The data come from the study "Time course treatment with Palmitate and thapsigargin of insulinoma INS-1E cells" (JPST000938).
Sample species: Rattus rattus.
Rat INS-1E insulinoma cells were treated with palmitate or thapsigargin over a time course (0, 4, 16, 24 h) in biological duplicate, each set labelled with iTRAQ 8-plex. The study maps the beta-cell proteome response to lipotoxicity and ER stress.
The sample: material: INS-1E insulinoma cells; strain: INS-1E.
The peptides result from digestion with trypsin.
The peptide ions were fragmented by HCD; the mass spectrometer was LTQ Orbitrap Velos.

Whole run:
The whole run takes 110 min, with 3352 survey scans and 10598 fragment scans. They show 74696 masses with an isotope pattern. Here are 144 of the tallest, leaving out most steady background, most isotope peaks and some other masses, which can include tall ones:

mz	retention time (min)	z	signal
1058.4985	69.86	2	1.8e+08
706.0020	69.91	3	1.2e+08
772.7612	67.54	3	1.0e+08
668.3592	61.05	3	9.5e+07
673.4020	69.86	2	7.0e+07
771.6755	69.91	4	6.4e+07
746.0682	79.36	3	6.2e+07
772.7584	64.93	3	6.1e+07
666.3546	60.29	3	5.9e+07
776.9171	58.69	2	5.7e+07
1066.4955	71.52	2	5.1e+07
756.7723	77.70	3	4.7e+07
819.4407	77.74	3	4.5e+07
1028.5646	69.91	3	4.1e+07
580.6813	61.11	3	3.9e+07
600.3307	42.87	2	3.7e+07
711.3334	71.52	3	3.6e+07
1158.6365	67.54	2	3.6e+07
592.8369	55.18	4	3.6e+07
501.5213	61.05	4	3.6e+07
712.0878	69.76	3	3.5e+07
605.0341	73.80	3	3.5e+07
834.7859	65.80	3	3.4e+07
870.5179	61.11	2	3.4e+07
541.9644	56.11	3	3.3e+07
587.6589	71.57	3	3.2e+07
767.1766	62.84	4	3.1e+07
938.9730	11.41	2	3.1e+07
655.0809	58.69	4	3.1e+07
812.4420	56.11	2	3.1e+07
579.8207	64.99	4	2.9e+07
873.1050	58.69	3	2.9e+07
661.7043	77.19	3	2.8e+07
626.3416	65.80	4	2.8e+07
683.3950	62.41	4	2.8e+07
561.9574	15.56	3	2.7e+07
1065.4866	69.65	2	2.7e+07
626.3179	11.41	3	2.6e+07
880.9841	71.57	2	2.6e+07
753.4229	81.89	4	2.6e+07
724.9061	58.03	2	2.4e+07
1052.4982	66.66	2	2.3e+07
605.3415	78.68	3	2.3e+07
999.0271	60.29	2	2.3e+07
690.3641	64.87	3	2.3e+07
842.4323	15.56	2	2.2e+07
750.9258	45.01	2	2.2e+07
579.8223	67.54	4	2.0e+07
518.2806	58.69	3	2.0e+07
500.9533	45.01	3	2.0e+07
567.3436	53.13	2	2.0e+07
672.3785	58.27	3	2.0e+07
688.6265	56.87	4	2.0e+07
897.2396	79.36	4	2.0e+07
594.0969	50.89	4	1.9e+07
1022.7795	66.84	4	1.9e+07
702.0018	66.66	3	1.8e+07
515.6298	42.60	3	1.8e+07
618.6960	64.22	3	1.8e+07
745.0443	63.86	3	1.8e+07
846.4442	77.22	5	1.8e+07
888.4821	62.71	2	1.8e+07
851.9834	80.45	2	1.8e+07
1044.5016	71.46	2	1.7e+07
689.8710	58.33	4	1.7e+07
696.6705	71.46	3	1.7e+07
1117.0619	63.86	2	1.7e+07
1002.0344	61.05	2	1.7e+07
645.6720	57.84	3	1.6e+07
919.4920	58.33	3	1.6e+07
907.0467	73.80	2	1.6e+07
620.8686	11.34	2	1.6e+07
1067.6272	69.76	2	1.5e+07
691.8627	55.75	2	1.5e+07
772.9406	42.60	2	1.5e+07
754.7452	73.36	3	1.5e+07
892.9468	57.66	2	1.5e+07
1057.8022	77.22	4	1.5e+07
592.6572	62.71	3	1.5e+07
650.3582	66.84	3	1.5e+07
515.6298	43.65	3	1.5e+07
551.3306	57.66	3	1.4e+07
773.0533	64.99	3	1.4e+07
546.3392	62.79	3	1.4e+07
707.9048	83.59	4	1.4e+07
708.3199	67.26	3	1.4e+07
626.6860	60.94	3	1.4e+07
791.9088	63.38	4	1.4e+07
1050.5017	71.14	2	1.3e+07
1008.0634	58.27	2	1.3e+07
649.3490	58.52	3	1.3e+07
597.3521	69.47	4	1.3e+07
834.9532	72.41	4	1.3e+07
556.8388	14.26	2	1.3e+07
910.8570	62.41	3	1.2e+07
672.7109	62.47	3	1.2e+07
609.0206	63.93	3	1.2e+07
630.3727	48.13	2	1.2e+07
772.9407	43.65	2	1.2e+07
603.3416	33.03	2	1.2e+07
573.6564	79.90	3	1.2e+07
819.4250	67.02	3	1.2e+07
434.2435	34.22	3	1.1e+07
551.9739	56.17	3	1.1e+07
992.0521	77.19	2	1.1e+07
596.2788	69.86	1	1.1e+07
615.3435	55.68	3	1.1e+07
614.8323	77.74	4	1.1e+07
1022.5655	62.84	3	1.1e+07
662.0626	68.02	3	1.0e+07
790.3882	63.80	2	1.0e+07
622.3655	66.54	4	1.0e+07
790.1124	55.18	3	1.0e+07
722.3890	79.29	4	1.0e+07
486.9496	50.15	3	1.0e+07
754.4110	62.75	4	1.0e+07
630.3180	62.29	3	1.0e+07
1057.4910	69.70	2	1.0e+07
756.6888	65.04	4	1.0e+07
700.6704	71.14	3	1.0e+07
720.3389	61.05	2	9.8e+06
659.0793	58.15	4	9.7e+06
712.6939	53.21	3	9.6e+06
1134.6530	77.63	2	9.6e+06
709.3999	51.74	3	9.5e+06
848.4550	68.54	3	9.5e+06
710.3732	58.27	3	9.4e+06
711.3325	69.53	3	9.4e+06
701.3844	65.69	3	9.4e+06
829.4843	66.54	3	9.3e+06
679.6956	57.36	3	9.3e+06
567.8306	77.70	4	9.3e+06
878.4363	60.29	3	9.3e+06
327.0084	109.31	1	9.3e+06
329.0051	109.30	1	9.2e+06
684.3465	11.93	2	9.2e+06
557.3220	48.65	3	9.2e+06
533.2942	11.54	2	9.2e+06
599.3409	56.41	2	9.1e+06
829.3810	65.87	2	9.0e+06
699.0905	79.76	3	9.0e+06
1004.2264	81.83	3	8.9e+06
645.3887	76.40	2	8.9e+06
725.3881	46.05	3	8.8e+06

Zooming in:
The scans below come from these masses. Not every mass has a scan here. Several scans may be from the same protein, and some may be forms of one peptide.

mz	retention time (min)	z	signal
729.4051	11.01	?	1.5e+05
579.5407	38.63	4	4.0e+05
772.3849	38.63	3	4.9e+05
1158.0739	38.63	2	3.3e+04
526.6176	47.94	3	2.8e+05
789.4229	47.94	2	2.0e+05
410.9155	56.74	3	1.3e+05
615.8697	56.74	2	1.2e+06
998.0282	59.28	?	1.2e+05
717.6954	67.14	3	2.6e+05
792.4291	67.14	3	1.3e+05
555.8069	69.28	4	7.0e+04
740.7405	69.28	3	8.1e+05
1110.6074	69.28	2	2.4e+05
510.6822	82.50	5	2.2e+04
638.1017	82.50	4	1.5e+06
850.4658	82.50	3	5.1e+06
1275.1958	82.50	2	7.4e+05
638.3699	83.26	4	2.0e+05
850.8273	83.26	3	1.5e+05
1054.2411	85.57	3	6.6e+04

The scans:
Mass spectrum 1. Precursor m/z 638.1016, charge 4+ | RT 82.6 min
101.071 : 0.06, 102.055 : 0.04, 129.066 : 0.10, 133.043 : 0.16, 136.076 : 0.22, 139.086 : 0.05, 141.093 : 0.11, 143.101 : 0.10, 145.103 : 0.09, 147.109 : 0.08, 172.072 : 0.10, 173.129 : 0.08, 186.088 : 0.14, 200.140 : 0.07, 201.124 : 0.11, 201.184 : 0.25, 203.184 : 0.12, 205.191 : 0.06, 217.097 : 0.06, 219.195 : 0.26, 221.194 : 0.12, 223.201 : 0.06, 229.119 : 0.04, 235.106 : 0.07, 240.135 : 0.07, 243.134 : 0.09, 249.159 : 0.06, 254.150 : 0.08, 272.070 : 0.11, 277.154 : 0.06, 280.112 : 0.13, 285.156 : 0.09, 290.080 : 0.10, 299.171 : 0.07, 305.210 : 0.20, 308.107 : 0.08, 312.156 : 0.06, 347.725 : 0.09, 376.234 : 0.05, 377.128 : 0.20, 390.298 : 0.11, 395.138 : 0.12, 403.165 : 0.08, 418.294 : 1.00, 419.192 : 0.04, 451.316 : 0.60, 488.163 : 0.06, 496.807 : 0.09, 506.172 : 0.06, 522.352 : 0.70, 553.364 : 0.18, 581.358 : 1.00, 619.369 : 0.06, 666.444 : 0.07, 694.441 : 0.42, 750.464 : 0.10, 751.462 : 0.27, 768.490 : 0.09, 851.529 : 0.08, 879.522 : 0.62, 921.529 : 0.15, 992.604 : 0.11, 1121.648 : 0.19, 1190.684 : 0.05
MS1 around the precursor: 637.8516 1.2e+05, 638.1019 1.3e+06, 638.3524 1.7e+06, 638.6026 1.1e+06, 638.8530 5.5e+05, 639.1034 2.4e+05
Suggested sequence: [iTRAQ8plex]-IYLGQLEC[Carbamidomethyl]FSLGNLDAK[iTRAQ8plex] [0.99]
Protein: GDP-mannose 4,6 dehydratase (Gmds, F7FFK9, Rattus norvegicus)
Labelled peaks: Imm-Q (101.071); Imm-E (102.055); Imm-C(cam) (133.043); Imm-Y (136.076); int GN (172.072); int SL-CO (173.129); int GQ (186.088); int SL (201.124); int FS-H2O (217.097); int LD (229.119); int FS (235.106); int LE (243.134); int YL-CO (249.159); int EC[Carbamidomethyl]-H2O (272.070); int YL (277.154); int C[Carbamidomethyl]F-CO (280.112); int LGN (285.156); int EC[Carbamidomethyl] (290.080); int LGQ (299.171); tag ion (305.210); int C[Carbamidomethyl]F (308.107); int C[Carbamidomethyl]FS-H2O (377.128); a1 (390.298); int C[Carbamidomethyl]FS (395.138); int LEC[Carbamidomethyl] (403.165); b1 (418.294); y1 (451.316); y2 (522.352); a2 (553.364); b2 (581.358); y3-H2O (619.369); a3 (666.444); b3 (694.441); y4 (750.464); b4 (751.462); a5 (851.529); b5 (879.522); y6 (921.529); b6 (992.604); b7 (1121.648)

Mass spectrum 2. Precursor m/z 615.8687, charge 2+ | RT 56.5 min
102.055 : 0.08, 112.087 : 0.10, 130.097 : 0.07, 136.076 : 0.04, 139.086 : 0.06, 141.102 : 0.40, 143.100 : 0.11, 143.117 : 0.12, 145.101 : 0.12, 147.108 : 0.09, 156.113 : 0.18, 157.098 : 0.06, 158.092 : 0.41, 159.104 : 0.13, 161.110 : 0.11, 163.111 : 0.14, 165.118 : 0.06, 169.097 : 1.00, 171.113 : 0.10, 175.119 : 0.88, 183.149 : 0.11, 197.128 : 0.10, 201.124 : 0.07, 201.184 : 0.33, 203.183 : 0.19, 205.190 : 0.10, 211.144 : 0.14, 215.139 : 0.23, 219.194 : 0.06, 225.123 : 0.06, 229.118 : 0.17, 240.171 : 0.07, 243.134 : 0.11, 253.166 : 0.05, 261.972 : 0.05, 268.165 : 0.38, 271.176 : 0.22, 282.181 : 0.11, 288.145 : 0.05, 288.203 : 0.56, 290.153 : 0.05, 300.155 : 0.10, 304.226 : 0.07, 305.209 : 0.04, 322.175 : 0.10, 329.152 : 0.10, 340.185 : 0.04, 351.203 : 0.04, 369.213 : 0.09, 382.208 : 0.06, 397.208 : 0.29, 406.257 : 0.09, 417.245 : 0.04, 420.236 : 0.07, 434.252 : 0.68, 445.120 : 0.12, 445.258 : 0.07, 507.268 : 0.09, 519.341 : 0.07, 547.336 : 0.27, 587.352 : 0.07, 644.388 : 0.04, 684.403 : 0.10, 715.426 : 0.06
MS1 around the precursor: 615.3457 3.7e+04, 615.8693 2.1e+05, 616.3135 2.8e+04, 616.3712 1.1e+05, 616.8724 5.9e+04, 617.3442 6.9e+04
Suggested sequence: [iTRAQ8plex]-ELPAVELR [0.99]
Protein: ubiquitinyl hydrolase 1 (Usp3, A0ABK0M1L0, Rattus norvegicus)
Labelled peaks: Imm-E (102.055); Imm-R-NH3 (112.087); y1-NH3 (158.092); y1 (175.119); int PAV (268.165); y2-NH3 (271.176); int LPA (282.181); y2 (288.203); int AVE (300.155); tag ion (305.209); int PAVE (397.208); a1 (406.257); y3 (417.245); b1 (434.252); a2 (519.341); b2 (547.336); y5 (587.352); b3 (644.388); y6 (684.403); b4 (715.426)

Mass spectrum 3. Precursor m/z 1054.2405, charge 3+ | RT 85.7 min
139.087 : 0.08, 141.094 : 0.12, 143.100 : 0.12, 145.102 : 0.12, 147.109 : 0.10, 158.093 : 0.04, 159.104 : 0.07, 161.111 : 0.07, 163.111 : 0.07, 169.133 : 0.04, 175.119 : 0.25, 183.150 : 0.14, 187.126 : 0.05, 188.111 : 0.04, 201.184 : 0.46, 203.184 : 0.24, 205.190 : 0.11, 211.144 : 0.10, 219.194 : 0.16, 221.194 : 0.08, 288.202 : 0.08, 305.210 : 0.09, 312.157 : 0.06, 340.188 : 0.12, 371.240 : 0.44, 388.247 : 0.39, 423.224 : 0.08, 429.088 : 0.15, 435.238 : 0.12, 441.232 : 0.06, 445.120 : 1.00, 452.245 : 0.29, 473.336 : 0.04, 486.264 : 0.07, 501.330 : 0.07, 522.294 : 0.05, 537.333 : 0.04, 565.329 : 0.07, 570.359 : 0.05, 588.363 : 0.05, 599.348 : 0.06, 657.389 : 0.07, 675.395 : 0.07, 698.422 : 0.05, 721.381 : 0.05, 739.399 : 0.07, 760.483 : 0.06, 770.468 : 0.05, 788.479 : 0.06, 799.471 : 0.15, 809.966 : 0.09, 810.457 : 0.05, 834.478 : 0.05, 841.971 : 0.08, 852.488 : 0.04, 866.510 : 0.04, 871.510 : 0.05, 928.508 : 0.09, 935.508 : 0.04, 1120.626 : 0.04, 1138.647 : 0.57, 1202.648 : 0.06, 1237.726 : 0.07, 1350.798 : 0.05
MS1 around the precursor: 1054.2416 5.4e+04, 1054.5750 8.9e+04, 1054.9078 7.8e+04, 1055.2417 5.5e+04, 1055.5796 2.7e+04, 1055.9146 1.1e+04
Suggested sequence: no peptide assigned

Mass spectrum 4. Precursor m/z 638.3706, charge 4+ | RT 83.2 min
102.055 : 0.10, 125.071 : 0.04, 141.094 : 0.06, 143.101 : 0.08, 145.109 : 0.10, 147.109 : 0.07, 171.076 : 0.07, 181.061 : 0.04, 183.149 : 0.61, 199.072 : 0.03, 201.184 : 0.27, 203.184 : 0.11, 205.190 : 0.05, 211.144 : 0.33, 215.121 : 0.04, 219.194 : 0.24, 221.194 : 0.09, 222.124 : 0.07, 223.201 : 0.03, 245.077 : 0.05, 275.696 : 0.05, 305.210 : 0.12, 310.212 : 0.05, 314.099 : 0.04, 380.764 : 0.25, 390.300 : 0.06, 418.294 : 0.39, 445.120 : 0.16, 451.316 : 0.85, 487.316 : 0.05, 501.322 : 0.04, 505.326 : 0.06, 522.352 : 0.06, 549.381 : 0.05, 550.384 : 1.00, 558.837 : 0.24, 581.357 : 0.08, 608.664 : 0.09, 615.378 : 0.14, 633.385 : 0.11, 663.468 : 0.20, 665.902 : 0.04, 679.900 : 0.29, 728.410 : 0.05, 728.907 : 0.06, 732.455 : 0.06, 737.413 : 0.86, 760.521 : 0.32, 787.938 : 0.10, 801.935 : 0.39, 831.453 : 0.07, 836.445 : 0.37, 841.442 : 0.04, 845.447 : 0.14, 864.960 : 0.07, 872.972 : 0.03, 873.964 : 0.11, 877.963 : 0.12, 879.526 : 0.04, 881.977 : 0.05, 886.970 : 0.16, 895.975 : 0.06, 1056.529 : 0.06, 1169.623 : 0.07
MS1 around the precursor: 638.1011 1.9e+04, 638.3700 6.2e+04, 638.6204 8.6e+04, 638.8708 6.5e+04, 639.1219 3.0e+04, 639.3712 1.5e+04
Suggested sequence: [iTRAQ8plex]-LSQVLRDLEDESTPIVK[iTRAQ8plex] [0.99]
Protein: Endoplasmic reticulum transmembrane helix translocase (Atp13a1, A6KAB6, Rattus norvegicus)
Labelled peaks: Imm-E (102.055); int PI-CO (183.149); int PI (211.144); int ED (245.077); y2++ (275.696); tag ion (305.210); int PIV (310.212); y4++ (380.764); a1 (390.300); b1 (418.294); y1 (451.316); b2-H2O (487.316); b6++ (501.322); b2 (505.326); y2 (550.384); b7++ (558.837); b8++ (615.378); b3 (633.385); y3 (663.468); b9++ (679.900); b10-H2O++ (728.410); b10-H2O++ isotope (728.907); b4 (732.455); b10++ (737.413); y4 (760.521); b11++ (801.935); b12-H2O++ (836.445); b12++ (845.447); b13-H2O++ (886.970); b13++ (895.975)

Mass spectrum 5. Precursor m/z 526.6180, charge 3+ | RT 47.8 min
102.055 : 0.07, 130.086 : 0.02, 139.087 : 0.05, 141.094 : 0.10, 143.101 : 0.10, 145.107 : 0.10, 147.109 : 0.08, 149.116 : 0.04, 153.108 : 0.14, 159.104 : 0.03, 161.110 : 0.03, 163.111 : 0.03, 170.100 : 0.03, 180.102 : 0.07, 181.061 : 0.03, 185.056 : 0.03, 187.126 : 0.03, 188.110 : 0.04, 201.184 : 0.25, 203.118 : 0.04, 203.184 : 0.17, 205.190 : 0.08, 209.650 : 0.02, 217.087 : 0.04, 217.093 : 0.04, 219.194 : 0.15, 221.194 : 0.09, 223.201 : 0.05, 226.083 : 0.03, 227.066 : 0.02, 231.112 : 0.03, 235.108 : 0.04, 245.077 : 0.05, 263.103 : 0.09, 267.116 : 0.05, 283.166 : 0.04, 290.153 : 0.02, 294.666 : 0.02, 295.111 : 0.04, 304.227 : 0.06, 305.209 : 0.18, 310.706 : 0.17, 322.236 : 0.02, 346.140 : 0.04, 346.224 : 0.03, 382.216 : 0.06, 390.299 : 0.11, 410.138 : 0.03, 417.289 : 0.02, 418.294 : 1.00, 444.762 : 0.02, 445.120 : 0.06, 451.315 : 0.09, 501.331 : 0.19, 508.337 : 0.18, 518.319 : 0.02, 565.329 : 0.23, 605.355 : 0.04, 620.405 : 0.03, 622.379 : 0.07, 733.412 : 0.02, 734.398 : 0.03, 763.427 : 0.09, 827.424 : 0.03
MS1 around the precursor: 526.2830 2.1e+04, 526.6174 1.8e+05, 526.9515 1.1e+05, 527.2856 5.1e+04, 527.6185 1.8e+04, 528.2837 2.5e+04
Suggested sequence: [iTRAQ8plex]-LM[Oxidation]FDENGK[iTRAQ8plex] [0.99]
Protein: Translation initiation factor IF-2, mitochondrial (Mtif2, A0ABZ3NN93, Rattus norvegicus)
Labelled peaks: Imm-E (102.055); tag ion (305.209); a1 (390.299); int M[Oxidation]FD (410.138); b1 (418.294); y1 (451.315); b2-CH4SO (501.331); y2 (508.337); b2 (565.329); y3-NH3 (605.355); y3 (622.379); y4-H2O (733.412); y4-NH3 (734.398); b4-CH4SO (763.427); b4 (827.424)

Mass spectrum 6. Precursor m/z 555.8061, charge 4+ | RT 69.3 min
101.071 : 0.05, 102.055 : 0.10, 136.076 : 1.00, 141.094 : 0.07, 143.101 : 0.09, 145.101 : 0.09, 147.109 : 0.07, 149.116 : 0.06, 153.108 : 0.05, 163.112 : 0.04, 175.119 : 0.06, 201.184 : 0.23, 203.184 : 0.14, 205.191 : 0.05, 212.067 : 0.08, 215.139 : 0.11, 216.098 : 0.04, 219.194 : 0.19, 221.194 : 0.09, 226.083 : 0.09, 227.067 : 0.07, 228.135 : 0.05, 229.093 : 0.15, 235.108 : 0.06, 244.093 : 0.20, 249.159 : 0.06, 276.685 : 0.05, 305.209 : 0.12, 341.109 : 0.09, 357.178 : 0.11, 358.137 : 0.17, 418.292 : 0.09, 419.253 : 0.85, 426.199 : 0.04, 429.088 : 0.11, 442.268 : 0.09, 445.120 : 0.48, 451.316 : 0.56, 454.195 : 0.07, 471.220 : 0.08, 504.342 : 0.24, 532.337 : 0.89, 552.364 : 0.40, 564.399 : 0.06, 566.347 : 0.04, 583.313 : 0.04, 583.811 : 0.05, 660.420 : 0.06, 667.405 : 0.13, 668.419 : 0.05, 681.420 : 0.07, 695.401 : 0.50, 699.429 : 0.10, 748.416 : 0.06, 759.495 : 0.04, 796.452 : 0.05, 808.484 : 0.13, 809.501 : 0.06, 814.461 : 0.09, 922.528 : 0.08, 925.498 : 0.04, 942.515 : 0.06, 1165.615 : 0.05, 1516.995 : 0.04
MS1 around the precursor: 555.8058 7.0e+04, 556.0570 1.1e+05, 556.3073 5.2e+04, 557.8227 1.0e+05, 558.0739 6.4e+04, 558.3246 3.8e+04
Suggested sequence: [iTRAQ8plex]-NLYINNELQDFTK[iTRAQ8plex] [0.99]
Protein: Slit homolog 1 protein (Slit1, O88279, Rattus norvegicus)
Labelled peaks: Imm-Q (101.071); Imm-E (102.055); Imm-Y (136.076); int NE-CO (216.098); int NE-H2O (226.083); int IN (228.135); int NN (229.093); int NE (244.093); y2++ (276.685); tag ion (305.209); int NEL (357.178); int NNE (358.137); b1 (419.253); y1 (451.316); int INNE (471.220); a2 (504.342); b2 (532.337); y2 (552.364); a3 (667.405); a3 isotope (668.419); y3-H2O (681.420); b3 (695.401); y3 (699.429); y4-H2O (796.452); b4 (808.484); b4 isotope (809.501); y4 (814.461); b5 (922.528); y5 (942.515); b7 (1165.615)

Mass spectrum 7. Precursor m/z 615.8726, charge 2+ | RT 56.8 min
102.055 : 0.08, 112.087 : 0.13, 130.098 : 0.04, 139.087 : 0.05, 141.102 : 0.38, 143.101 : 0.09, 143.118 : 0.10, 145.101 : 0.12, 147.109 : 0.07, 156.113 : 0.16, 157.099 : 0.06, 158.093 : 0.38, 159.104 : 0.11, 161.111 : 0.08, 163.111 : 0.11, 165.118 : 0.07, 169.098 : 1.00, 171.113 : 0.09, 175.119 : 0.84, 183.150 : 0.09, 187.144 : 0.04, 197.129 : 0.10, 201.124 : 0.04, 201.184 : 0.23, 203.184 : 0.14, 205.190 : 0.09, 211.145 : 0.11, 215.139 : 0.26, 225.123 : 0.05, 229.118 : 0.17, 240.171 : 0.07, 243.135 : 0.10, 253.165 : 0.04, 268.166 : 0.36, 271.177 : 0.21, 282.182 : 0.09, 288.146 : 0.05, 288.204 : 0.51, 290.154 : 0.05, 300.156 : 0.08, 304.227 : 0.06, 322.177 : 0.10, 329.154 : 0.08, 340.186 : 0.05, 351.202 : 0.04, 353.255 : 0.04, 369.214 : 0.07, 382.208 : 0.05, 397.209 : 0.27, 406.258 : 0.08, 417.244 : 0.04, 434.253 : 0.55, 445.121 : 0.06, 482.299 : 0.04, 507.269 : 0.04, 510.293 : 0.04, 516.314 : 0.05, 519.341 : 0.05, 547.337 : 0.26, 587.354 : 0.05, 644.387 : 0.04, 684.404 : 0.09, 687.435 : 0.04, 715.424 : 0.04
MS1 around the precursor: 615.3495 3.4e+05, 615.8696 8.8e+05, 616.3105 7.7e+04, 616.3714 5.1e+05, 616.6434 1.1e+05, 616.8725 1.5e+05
Same precursor as scan 2 and at about the same time. Shared peaks include scan 2's b2, b3, b4, y1, y2, y3, y5 and y6.
Suggested sequence: [iTRAQ8plex]-ELPAVELR [0.99]
Protein: ubiquitinyl hydrolase 1 (Usp3, A0ABK0M1L0, Rattus norvegicus)
Labelled peaks: Imm-E (102.055); Imm-R-NH3 (112.087); y1-NH3 (158.093); y1 (175.119); int PAV (268.166); y2-NH3 (271.177); int LPA (282.182); y2 (288.204); int AVE (300.156); int PAVE (397.209); a1 (406.258); y3 (417.244); b1 (434.253); int PAVEL (510.293); y4 (516.314); a2 (519.341); b2 (547.337); y5 (587.354); b3 (644.387); y6 (684.404); a4 (687.435); b4 (715.424)

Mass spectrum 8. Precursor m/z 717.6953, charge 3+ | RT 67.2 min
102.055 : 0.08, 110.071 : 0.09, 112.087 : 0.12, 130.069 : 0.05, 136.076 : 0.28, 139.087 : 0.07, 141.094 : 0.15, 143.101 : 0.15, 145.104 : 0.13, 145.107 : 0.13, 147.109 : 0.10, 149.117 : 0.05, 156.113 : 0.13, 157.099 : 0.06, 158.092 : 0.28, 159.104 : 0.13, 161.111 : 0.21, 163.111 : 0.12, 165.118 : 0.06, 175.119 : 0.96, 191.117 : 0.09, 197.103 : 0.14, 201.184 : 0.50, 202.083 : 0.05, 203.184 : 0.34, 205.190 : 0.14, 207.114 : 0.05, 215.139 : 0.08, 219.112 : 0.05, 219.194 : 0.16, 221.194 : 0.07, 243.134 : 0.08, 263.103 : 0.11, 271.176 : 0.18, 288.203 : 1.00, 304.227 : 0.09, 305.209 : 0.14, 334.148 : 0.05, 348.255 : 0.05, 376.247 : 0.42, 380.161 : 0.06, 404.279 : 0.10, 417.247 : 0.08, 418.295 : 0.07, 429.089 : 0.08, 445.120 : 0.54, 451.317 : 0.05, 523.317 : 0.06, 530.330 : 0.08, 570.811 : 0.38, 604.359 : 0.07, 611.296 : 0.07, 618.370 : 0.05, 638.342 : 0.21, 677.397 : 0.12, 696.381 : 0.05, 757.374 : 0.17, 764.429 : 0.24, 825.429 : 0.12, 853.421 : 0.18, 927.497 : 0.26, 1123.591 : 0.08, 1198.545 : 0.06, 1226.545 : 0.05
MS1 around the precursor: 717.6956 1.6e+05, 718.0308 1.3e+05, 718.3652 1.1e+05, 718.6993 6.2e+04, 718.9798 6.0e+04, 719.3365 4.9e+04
Suggested sequence: [iTRAQ8plex]-AFDSNGDGRYSFLELR [0.99]
Protein: EF-hand calcium binding domain 14 (Efcab14, A0A8I5ZLM3, Rattus norvegicus)
Labelled peaks: Imm-E (102.055); Imm-R-NH3 (112.087); Imm-Y (136.076); y1-NH3 (158.092); y1 (175.119); int SN (202.083); int LE-CO (215.139); int LE (243.134); int FD (263.103); y2-NH3 (271.176); y2 (288.203); tag ion (305.209); a1 (348.255); b1 (376.247); y3 (417.247); b2 (523.317); y4 (530.330); y9++ (570.811); b3 (638.342); y5 (677.397); y13++ (757.374); y6 (764.429); y7 (927.497); y9-NH3 (1123.591)

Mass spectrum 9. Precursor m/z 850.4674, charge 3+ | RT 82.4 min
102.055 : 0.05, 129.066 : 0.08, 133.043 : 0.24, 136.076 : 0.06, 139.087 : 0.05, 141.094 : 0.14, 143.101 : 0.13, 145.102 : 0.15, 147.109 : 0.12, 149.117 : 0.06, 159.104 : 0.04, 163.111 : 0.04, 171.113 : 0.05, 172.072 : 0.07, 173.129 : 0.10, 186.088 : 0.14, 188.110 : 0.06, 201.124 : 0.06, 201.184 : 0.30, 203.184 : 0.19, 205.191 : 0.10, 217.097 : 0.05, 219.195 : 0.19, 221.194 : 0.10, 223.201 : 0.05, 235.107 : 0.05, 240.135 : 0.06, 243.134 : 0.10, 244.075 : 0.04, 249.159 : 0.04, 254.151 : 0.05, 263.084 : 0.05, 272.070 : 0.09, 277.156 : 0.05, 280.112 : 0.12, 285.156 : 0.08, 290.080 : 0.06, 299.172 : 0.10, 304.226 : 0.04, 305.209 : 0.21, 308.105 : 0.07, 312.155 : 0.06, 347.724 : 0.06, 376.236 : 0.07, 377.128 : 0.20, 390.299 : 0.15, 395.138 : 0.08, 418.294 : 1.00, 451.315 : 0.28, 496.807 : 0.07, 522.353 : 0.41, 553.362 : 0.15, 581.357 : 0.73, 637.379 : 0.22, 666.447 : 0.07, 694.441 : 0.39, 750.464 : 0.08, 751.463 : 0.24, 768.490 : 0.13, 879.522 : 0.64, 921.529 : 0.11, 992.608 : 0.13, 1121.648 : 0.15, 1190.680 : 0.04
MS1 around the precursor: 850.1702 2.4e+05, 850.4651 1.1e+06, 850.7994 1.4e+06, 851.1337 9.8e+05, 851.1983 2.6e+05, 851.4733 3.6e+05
The same neutral mass as scan 1, in a different charge state and at about the same time. The peaks in common include that scan's b4, b5, b6, b7, y1, y2, y4 and y6.
Suggested sequence: [iTRAQ8plex]-IYLGQLEC[Carbamidomethyl]FSLGNLDAK[iTRAQ8plex] [0.99]
Protein: GDP-mannose 4,6 dehydratase (Gmds, F7FFK9, Rattus norvegicus)
Labelled peaks: Imm-E (102.055); Imm-C(cam) (133.043); Imm-Y (136.076); int LG (171.113); int GN (172.072); int SL-CO (173.129); int GQ (186.088); int SL (201.124); int FS-H2O (217.097); int FS (235.107); int LE (243.134); int YL-CO (249.159); int EC[Carbamidomethyl]-H2O (272.070); int YL (277.156); int C[Carbamidomethyl]F-CO (280.112); int LGN (285.156); int EC[Carbamidomethyl] (290.080); int LGQ (299.172); tag ion (305.209); int C[Carbamidomethyl]F (308.105); int C[Carbamidomethyl]FS-H2O (377.128); a1 (390.299); int C[Carbamidomethyl]FS (395.138); b1 (418.294); y1 (451.315); y2 (522.353); a2 (553.362); b2 (581.357); y3 (637.379); a3 (666.447); b3 (694.441); y4 (750.464); b4 (751.463); b5 (879.522); y6 (921.529); b6 (992.608); b7 (1121.648)

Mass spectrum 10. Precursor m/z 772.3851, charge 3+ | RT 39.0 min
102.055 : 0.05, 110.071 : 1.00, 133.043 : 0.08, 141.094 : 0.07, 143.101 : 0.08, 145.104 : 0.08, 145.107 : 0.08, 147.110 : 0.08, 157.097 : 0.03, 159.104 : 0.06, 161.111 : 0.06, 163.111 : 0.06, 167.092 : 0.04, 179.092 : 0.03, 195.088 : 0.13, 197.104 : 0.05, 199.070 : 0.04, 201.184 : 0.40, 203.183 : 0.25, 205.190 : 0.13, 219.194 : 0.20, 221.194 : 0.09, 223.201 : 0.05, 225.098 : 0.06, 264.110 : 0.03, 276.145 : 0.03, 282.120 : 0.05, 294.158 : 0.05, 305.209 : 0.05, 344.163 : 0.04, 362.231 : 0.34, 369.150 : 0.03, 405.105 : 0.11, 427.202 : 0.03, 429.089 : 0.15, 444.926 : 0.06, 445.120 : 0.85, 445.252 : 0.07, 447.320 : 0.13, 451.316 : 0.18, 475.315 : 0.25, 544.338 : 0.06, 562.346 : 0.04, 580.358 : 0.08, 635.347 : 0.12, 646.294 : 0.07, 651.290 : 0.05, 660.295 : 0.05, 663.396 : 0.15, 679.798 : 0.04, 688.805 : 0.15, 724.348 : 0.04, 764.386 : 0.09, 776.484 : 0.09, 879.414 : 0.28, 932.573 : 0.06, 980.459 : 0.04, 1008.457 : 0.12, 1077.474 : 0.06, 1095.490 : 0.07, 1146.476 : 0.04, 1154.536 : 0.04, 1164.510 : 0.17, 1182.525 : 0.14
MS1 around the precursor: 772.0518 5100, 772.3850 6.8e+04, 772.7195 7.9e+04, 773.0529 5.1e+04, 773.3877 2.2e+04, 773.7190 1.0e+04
Suggested sequence: [iTRAQ8plex]-GIC[Carbamidomethyl]EDESSHGVIM[Oxidation]EK[iTRAQ8plex] [0.99]
Protein: Paternally-expressed gene 3 protein (Peg3, A0A8I5Y6D0, Rattus norvegicus)
Labelled peaks: Imm-E (102.055); Imm-H (110.071); Imm-C(cam) (133.043); int GV (157.097); int HG-CO (167.092); int HG (195.088); int SH-CO (197.104); int SH (225.098); int SHG-H2O (264.110); int SHG (282.120); int HGV (294.158); tag ion (305.209); b1 (362.231); int SSHG (369.150); int C[Carbamidomethyl]ED (405.105); a2 (447.320); y1 (451.316); b2 (475.315); y2-H2O (562.346); y2 (580.358); b3 (635.347); b9-H2O++ (651.290); b9++ (660.295); y3-CH4SO (663.396); b10-H2O++ (679.798); b10++ (688.805); b4 (764.386); y4-CH4SO (776.484); b5 (879.414); y6-CH4SO (932.573); a6 (980.459); b6 (1008.457); b7-H2O (1077.474); b7 (1095.490); a8 (1154.536); b8-H2O (1164.510); b8 (1182.525)

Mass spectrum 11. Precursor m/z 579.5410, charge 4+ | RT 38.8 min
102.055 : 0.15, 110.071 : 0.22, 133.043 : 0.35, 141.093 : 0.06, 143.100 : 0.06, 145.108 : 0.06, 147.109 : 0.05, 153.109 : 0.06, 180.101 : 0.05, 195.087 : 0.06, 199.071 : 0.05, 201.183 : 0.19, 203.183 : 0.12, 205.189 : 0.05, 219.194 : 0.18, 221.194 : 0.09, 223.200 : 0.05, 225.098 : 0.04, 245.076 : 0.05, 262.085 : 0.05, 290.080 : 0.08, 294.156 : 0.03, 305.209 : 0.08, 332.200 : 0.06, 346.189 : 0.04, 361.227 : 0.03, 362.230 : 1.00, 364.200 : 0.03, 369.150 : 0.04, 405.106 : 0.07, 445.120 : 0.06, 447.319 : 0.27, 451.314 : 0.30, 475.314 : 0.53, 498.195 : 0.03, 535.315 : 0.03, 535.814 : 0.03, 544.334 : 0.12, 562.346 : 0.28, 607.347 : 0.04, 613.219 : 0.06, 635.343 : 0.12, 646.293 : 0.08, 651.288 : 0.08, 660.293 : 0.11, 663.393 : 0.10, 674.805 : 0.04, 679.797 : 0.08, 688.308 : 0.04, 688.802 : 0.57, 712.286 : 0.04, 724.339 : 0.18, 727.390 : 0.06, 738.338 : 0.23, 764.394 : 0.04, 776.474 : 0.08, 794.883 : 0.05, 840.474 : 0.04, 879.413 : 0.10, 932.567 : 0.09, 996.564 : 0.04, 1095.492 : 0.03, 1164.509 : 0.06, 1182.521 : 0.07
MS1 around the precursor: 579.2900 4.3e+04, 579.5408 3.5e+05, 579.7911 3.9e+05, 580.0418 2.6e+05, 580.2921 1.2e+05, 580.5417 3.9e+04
The same neutral mass as scan 10, at another charge and at about the same time. Recurring here: scan 10's b3, b4, b5, b7, b8, b9++, b10++ and y1.
Suggested sequence: [iTRAQ8plex]-GIC[Carbamidomethyl]EDESSHGVIM[Oxidation]EK[iTRAQ8plex] [0.99]
Protein: Paternally-expressed gene 3 protein (Peg3, A0A8I5Y6D0, Rattus norvegicus)
Labelled peaks: Imm-E (102.055); Imm-H (110.071); Imm-C(cam) (133.043); int HG (195.087); int SH (225.098); int ED (245.076); int C[Carbamidomethyl]E-CO (262.085); int C[Carbamidomethyl]E (290.080); int HGV (294.156); tag ion (305.209); y3-CH4SO++ (332.200); b1 (362.230); y3++ (364.200); int SSHG (369.150); int C[Carbamidomethyl]ED (405.106); a2 (447.319); y1 (451.314); b2 (475.314); y2-H2O (562.346); a3 (607.347); b3 (635.343); b9-H2O++ (651.288); b9++ (660.293); y3-CH4SO (663.393); b10-H2O++ (679.797); b10++ (688.802); y3 (727.390); b11++ (738.338); b4 (764.394); y4-CH4SO (776.474); b12++ (794.883); y4 (840.474); b5 (879.413); y6-CH4SO (932.567); y6 (996.564); b7 (1095.492); b8-H2O (1164.509); b8 (1182.521)

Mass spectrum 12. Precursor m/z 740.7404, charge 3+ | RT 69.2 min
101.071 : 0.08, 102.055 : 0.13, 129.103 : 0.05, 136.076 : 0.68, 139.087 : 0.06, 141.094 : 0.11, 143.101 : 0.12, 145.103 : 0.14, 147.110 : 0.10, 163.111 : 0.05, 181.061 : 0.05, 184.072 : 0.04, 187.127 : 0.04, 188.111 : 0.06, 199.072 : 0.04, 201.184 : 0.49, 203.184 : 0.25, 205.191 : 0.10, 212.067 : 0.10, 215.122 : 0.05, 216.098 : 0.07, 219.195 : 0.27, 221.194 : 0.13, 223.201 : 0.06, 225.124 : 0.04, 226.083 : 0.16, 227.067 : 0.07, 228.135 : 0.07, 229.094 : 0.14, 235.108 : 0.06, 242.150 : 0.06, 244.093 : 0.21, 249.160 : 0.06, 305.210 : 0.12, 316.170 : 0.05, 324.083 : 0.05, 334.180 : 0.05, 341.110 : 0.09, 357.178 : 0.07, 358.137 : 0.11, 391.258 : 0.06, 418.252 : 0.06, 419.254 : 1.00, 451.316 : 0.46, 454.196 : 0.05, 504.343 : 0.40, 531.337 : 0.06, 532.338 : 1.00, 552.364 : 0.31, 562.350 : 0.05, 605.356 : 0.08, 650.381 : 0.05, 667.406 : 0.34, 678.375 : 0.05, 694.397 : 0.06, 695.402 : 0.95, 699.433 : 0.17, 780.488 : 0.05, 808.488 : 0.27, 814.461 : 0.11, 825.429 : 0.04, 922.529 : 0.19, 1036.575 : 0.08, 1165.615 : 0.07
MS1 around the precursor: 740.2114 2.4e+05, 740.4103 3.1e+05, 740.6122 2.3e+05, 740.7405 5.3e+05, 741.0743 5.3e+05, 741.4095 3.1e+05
The same neutral mass as scan 6, at another charge and at about the same time. The peaks in common include that scan's b3, b4, b5, b7, y1, y2, y3 and y4.
Suggested sequence: [iTRAQ8plex]-NLYINNELQDFTK[iTRAQ8plex] [0.99]
Protein: Slit homolog 1 protein (Slit1, O88279, Rattus norvegicus)
Labelled peaks: Imm-Q (101.071); Imm-E (102.055); Imm-Y (136.076); int NE-CO (216.098); int NE-H2O (226.083); int IN (228.135); int NN (229.094); int LQ (242.150); int NE (244.093); tag ion (305.210); int NEL (357.178); int NNE (358.137); a1 (391.258); b1 (419.254); y1 (451.316); a2 (504.343); b2 (532.338); y2 (552.364); a3 (667.406); b3-NH3 (678.375); b3 (695.402); y3 (699.433); a4 (780.488); b4 (808.488); y4 (814.461); b5 (922.529); b6 (1036.575); b7 (1165.615)

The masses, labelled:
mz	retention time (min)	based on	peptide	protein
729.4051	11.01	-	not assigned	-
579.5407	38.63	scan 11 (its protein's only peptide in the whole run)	[iTRAQ8plex]-GIC[Carbamidomethyl]EDESSHGVIM[Oxidation]EK[iTRAQ8plex]	Peg3 (rests on one peptide)
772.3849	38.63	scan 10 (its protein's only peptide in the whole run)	[iTRAQ8plex]-GIC[Carbamidomethyl]EDESSHGVIM[Oxidation]EK[iTRAQ8plex]	Peg3 (rests on one peptide)
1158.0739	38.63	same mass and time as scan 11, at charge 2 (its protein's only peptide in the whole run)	[iTRAQ8plex]-GIC[Carbamidomethyl]EDESSHGVIM[Oxidation]EK[iTRAQ8plex]	Peg3 (rests on one peptide)
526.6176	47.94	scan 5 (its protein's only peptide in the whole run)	[iTRAQ8plex]-LM[Oxidation]FDENGK[iTRAQ8plex]	Mtif2 (rests on one peptide)
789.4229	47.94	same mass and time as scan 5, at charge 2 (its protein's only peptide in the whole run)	[iTRAQ8plex]-LM[Oxidation]FDENGK[iTRAQ8plex]	Mtif2 (rests on one peptide)
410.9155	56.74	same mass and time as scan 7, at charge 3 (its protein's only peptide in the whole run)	[iTRAQ8plex]-ELPAVELR	Usp3 (rests on one peptide)
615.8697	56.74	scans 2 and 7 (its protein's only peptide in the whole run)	[iTRAQ8plex]-ELPAVELR	Usp3 (rests on one peptide)
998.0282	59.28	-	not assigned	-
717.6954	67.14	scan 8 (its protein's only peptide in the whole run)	[iTRAQ8plex]-AFDSNGDGRYSFLELR	Efcab14 (rests on one peptide)
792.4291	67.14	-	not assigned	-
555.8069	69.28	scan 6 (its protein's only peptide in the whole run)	[iTRAQ8plex]-NLYINNELQDFTK[iTRAQ8plex]	Slit1 (rests on one peptide)
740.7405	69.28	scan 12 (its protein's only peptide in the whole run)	[iTRAQ8plex]-NLYINNELQDFTK[iTRAQ8plex]	Slit1 (rests on one peptide)
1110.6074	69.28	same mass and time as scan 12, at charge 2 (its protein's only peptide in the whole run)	[iTRAQ8plex]-NLYINNELQDFTK[iTRAQ8plex]	Slit1 (rests on one peptide)
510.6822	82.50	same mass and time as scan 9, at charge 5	[iTRAQ8plex]-IYLGQLEC[Carbamidomethyl]FSLGNLDAK[iTRAQ8plex]	Gmds
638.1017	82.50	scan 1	[iTRAQ8plex]-IYLGQLEC[Carbamidomethyl]FSLGNLDAK[iTRAQ8plex]	Gmds
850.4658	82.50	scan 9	[iTRAQ8plex]-IYLGQLEC[Carbamidomethyl]FSLGNLDAK[iTRAQ8plex]	Gmds
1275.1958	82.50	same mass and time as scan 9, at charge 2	[iTRAQ8plex]-IYLGQLEC[Carbamidomethyl]FSLGNLDAK[iTRAQ8plex]	Gmds
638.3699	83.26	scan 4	[iTRAQ8plex]-LSQVLRDLEDESTPIVK[iTRAQ8plex]	Atp13a1
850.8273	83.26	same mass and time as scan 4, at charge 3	[iTRAQ8plex]-LSQVLRDLEDESTPIVK[iTRAQ8plex]	Atp13a1
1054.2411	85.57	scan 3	not assigned	-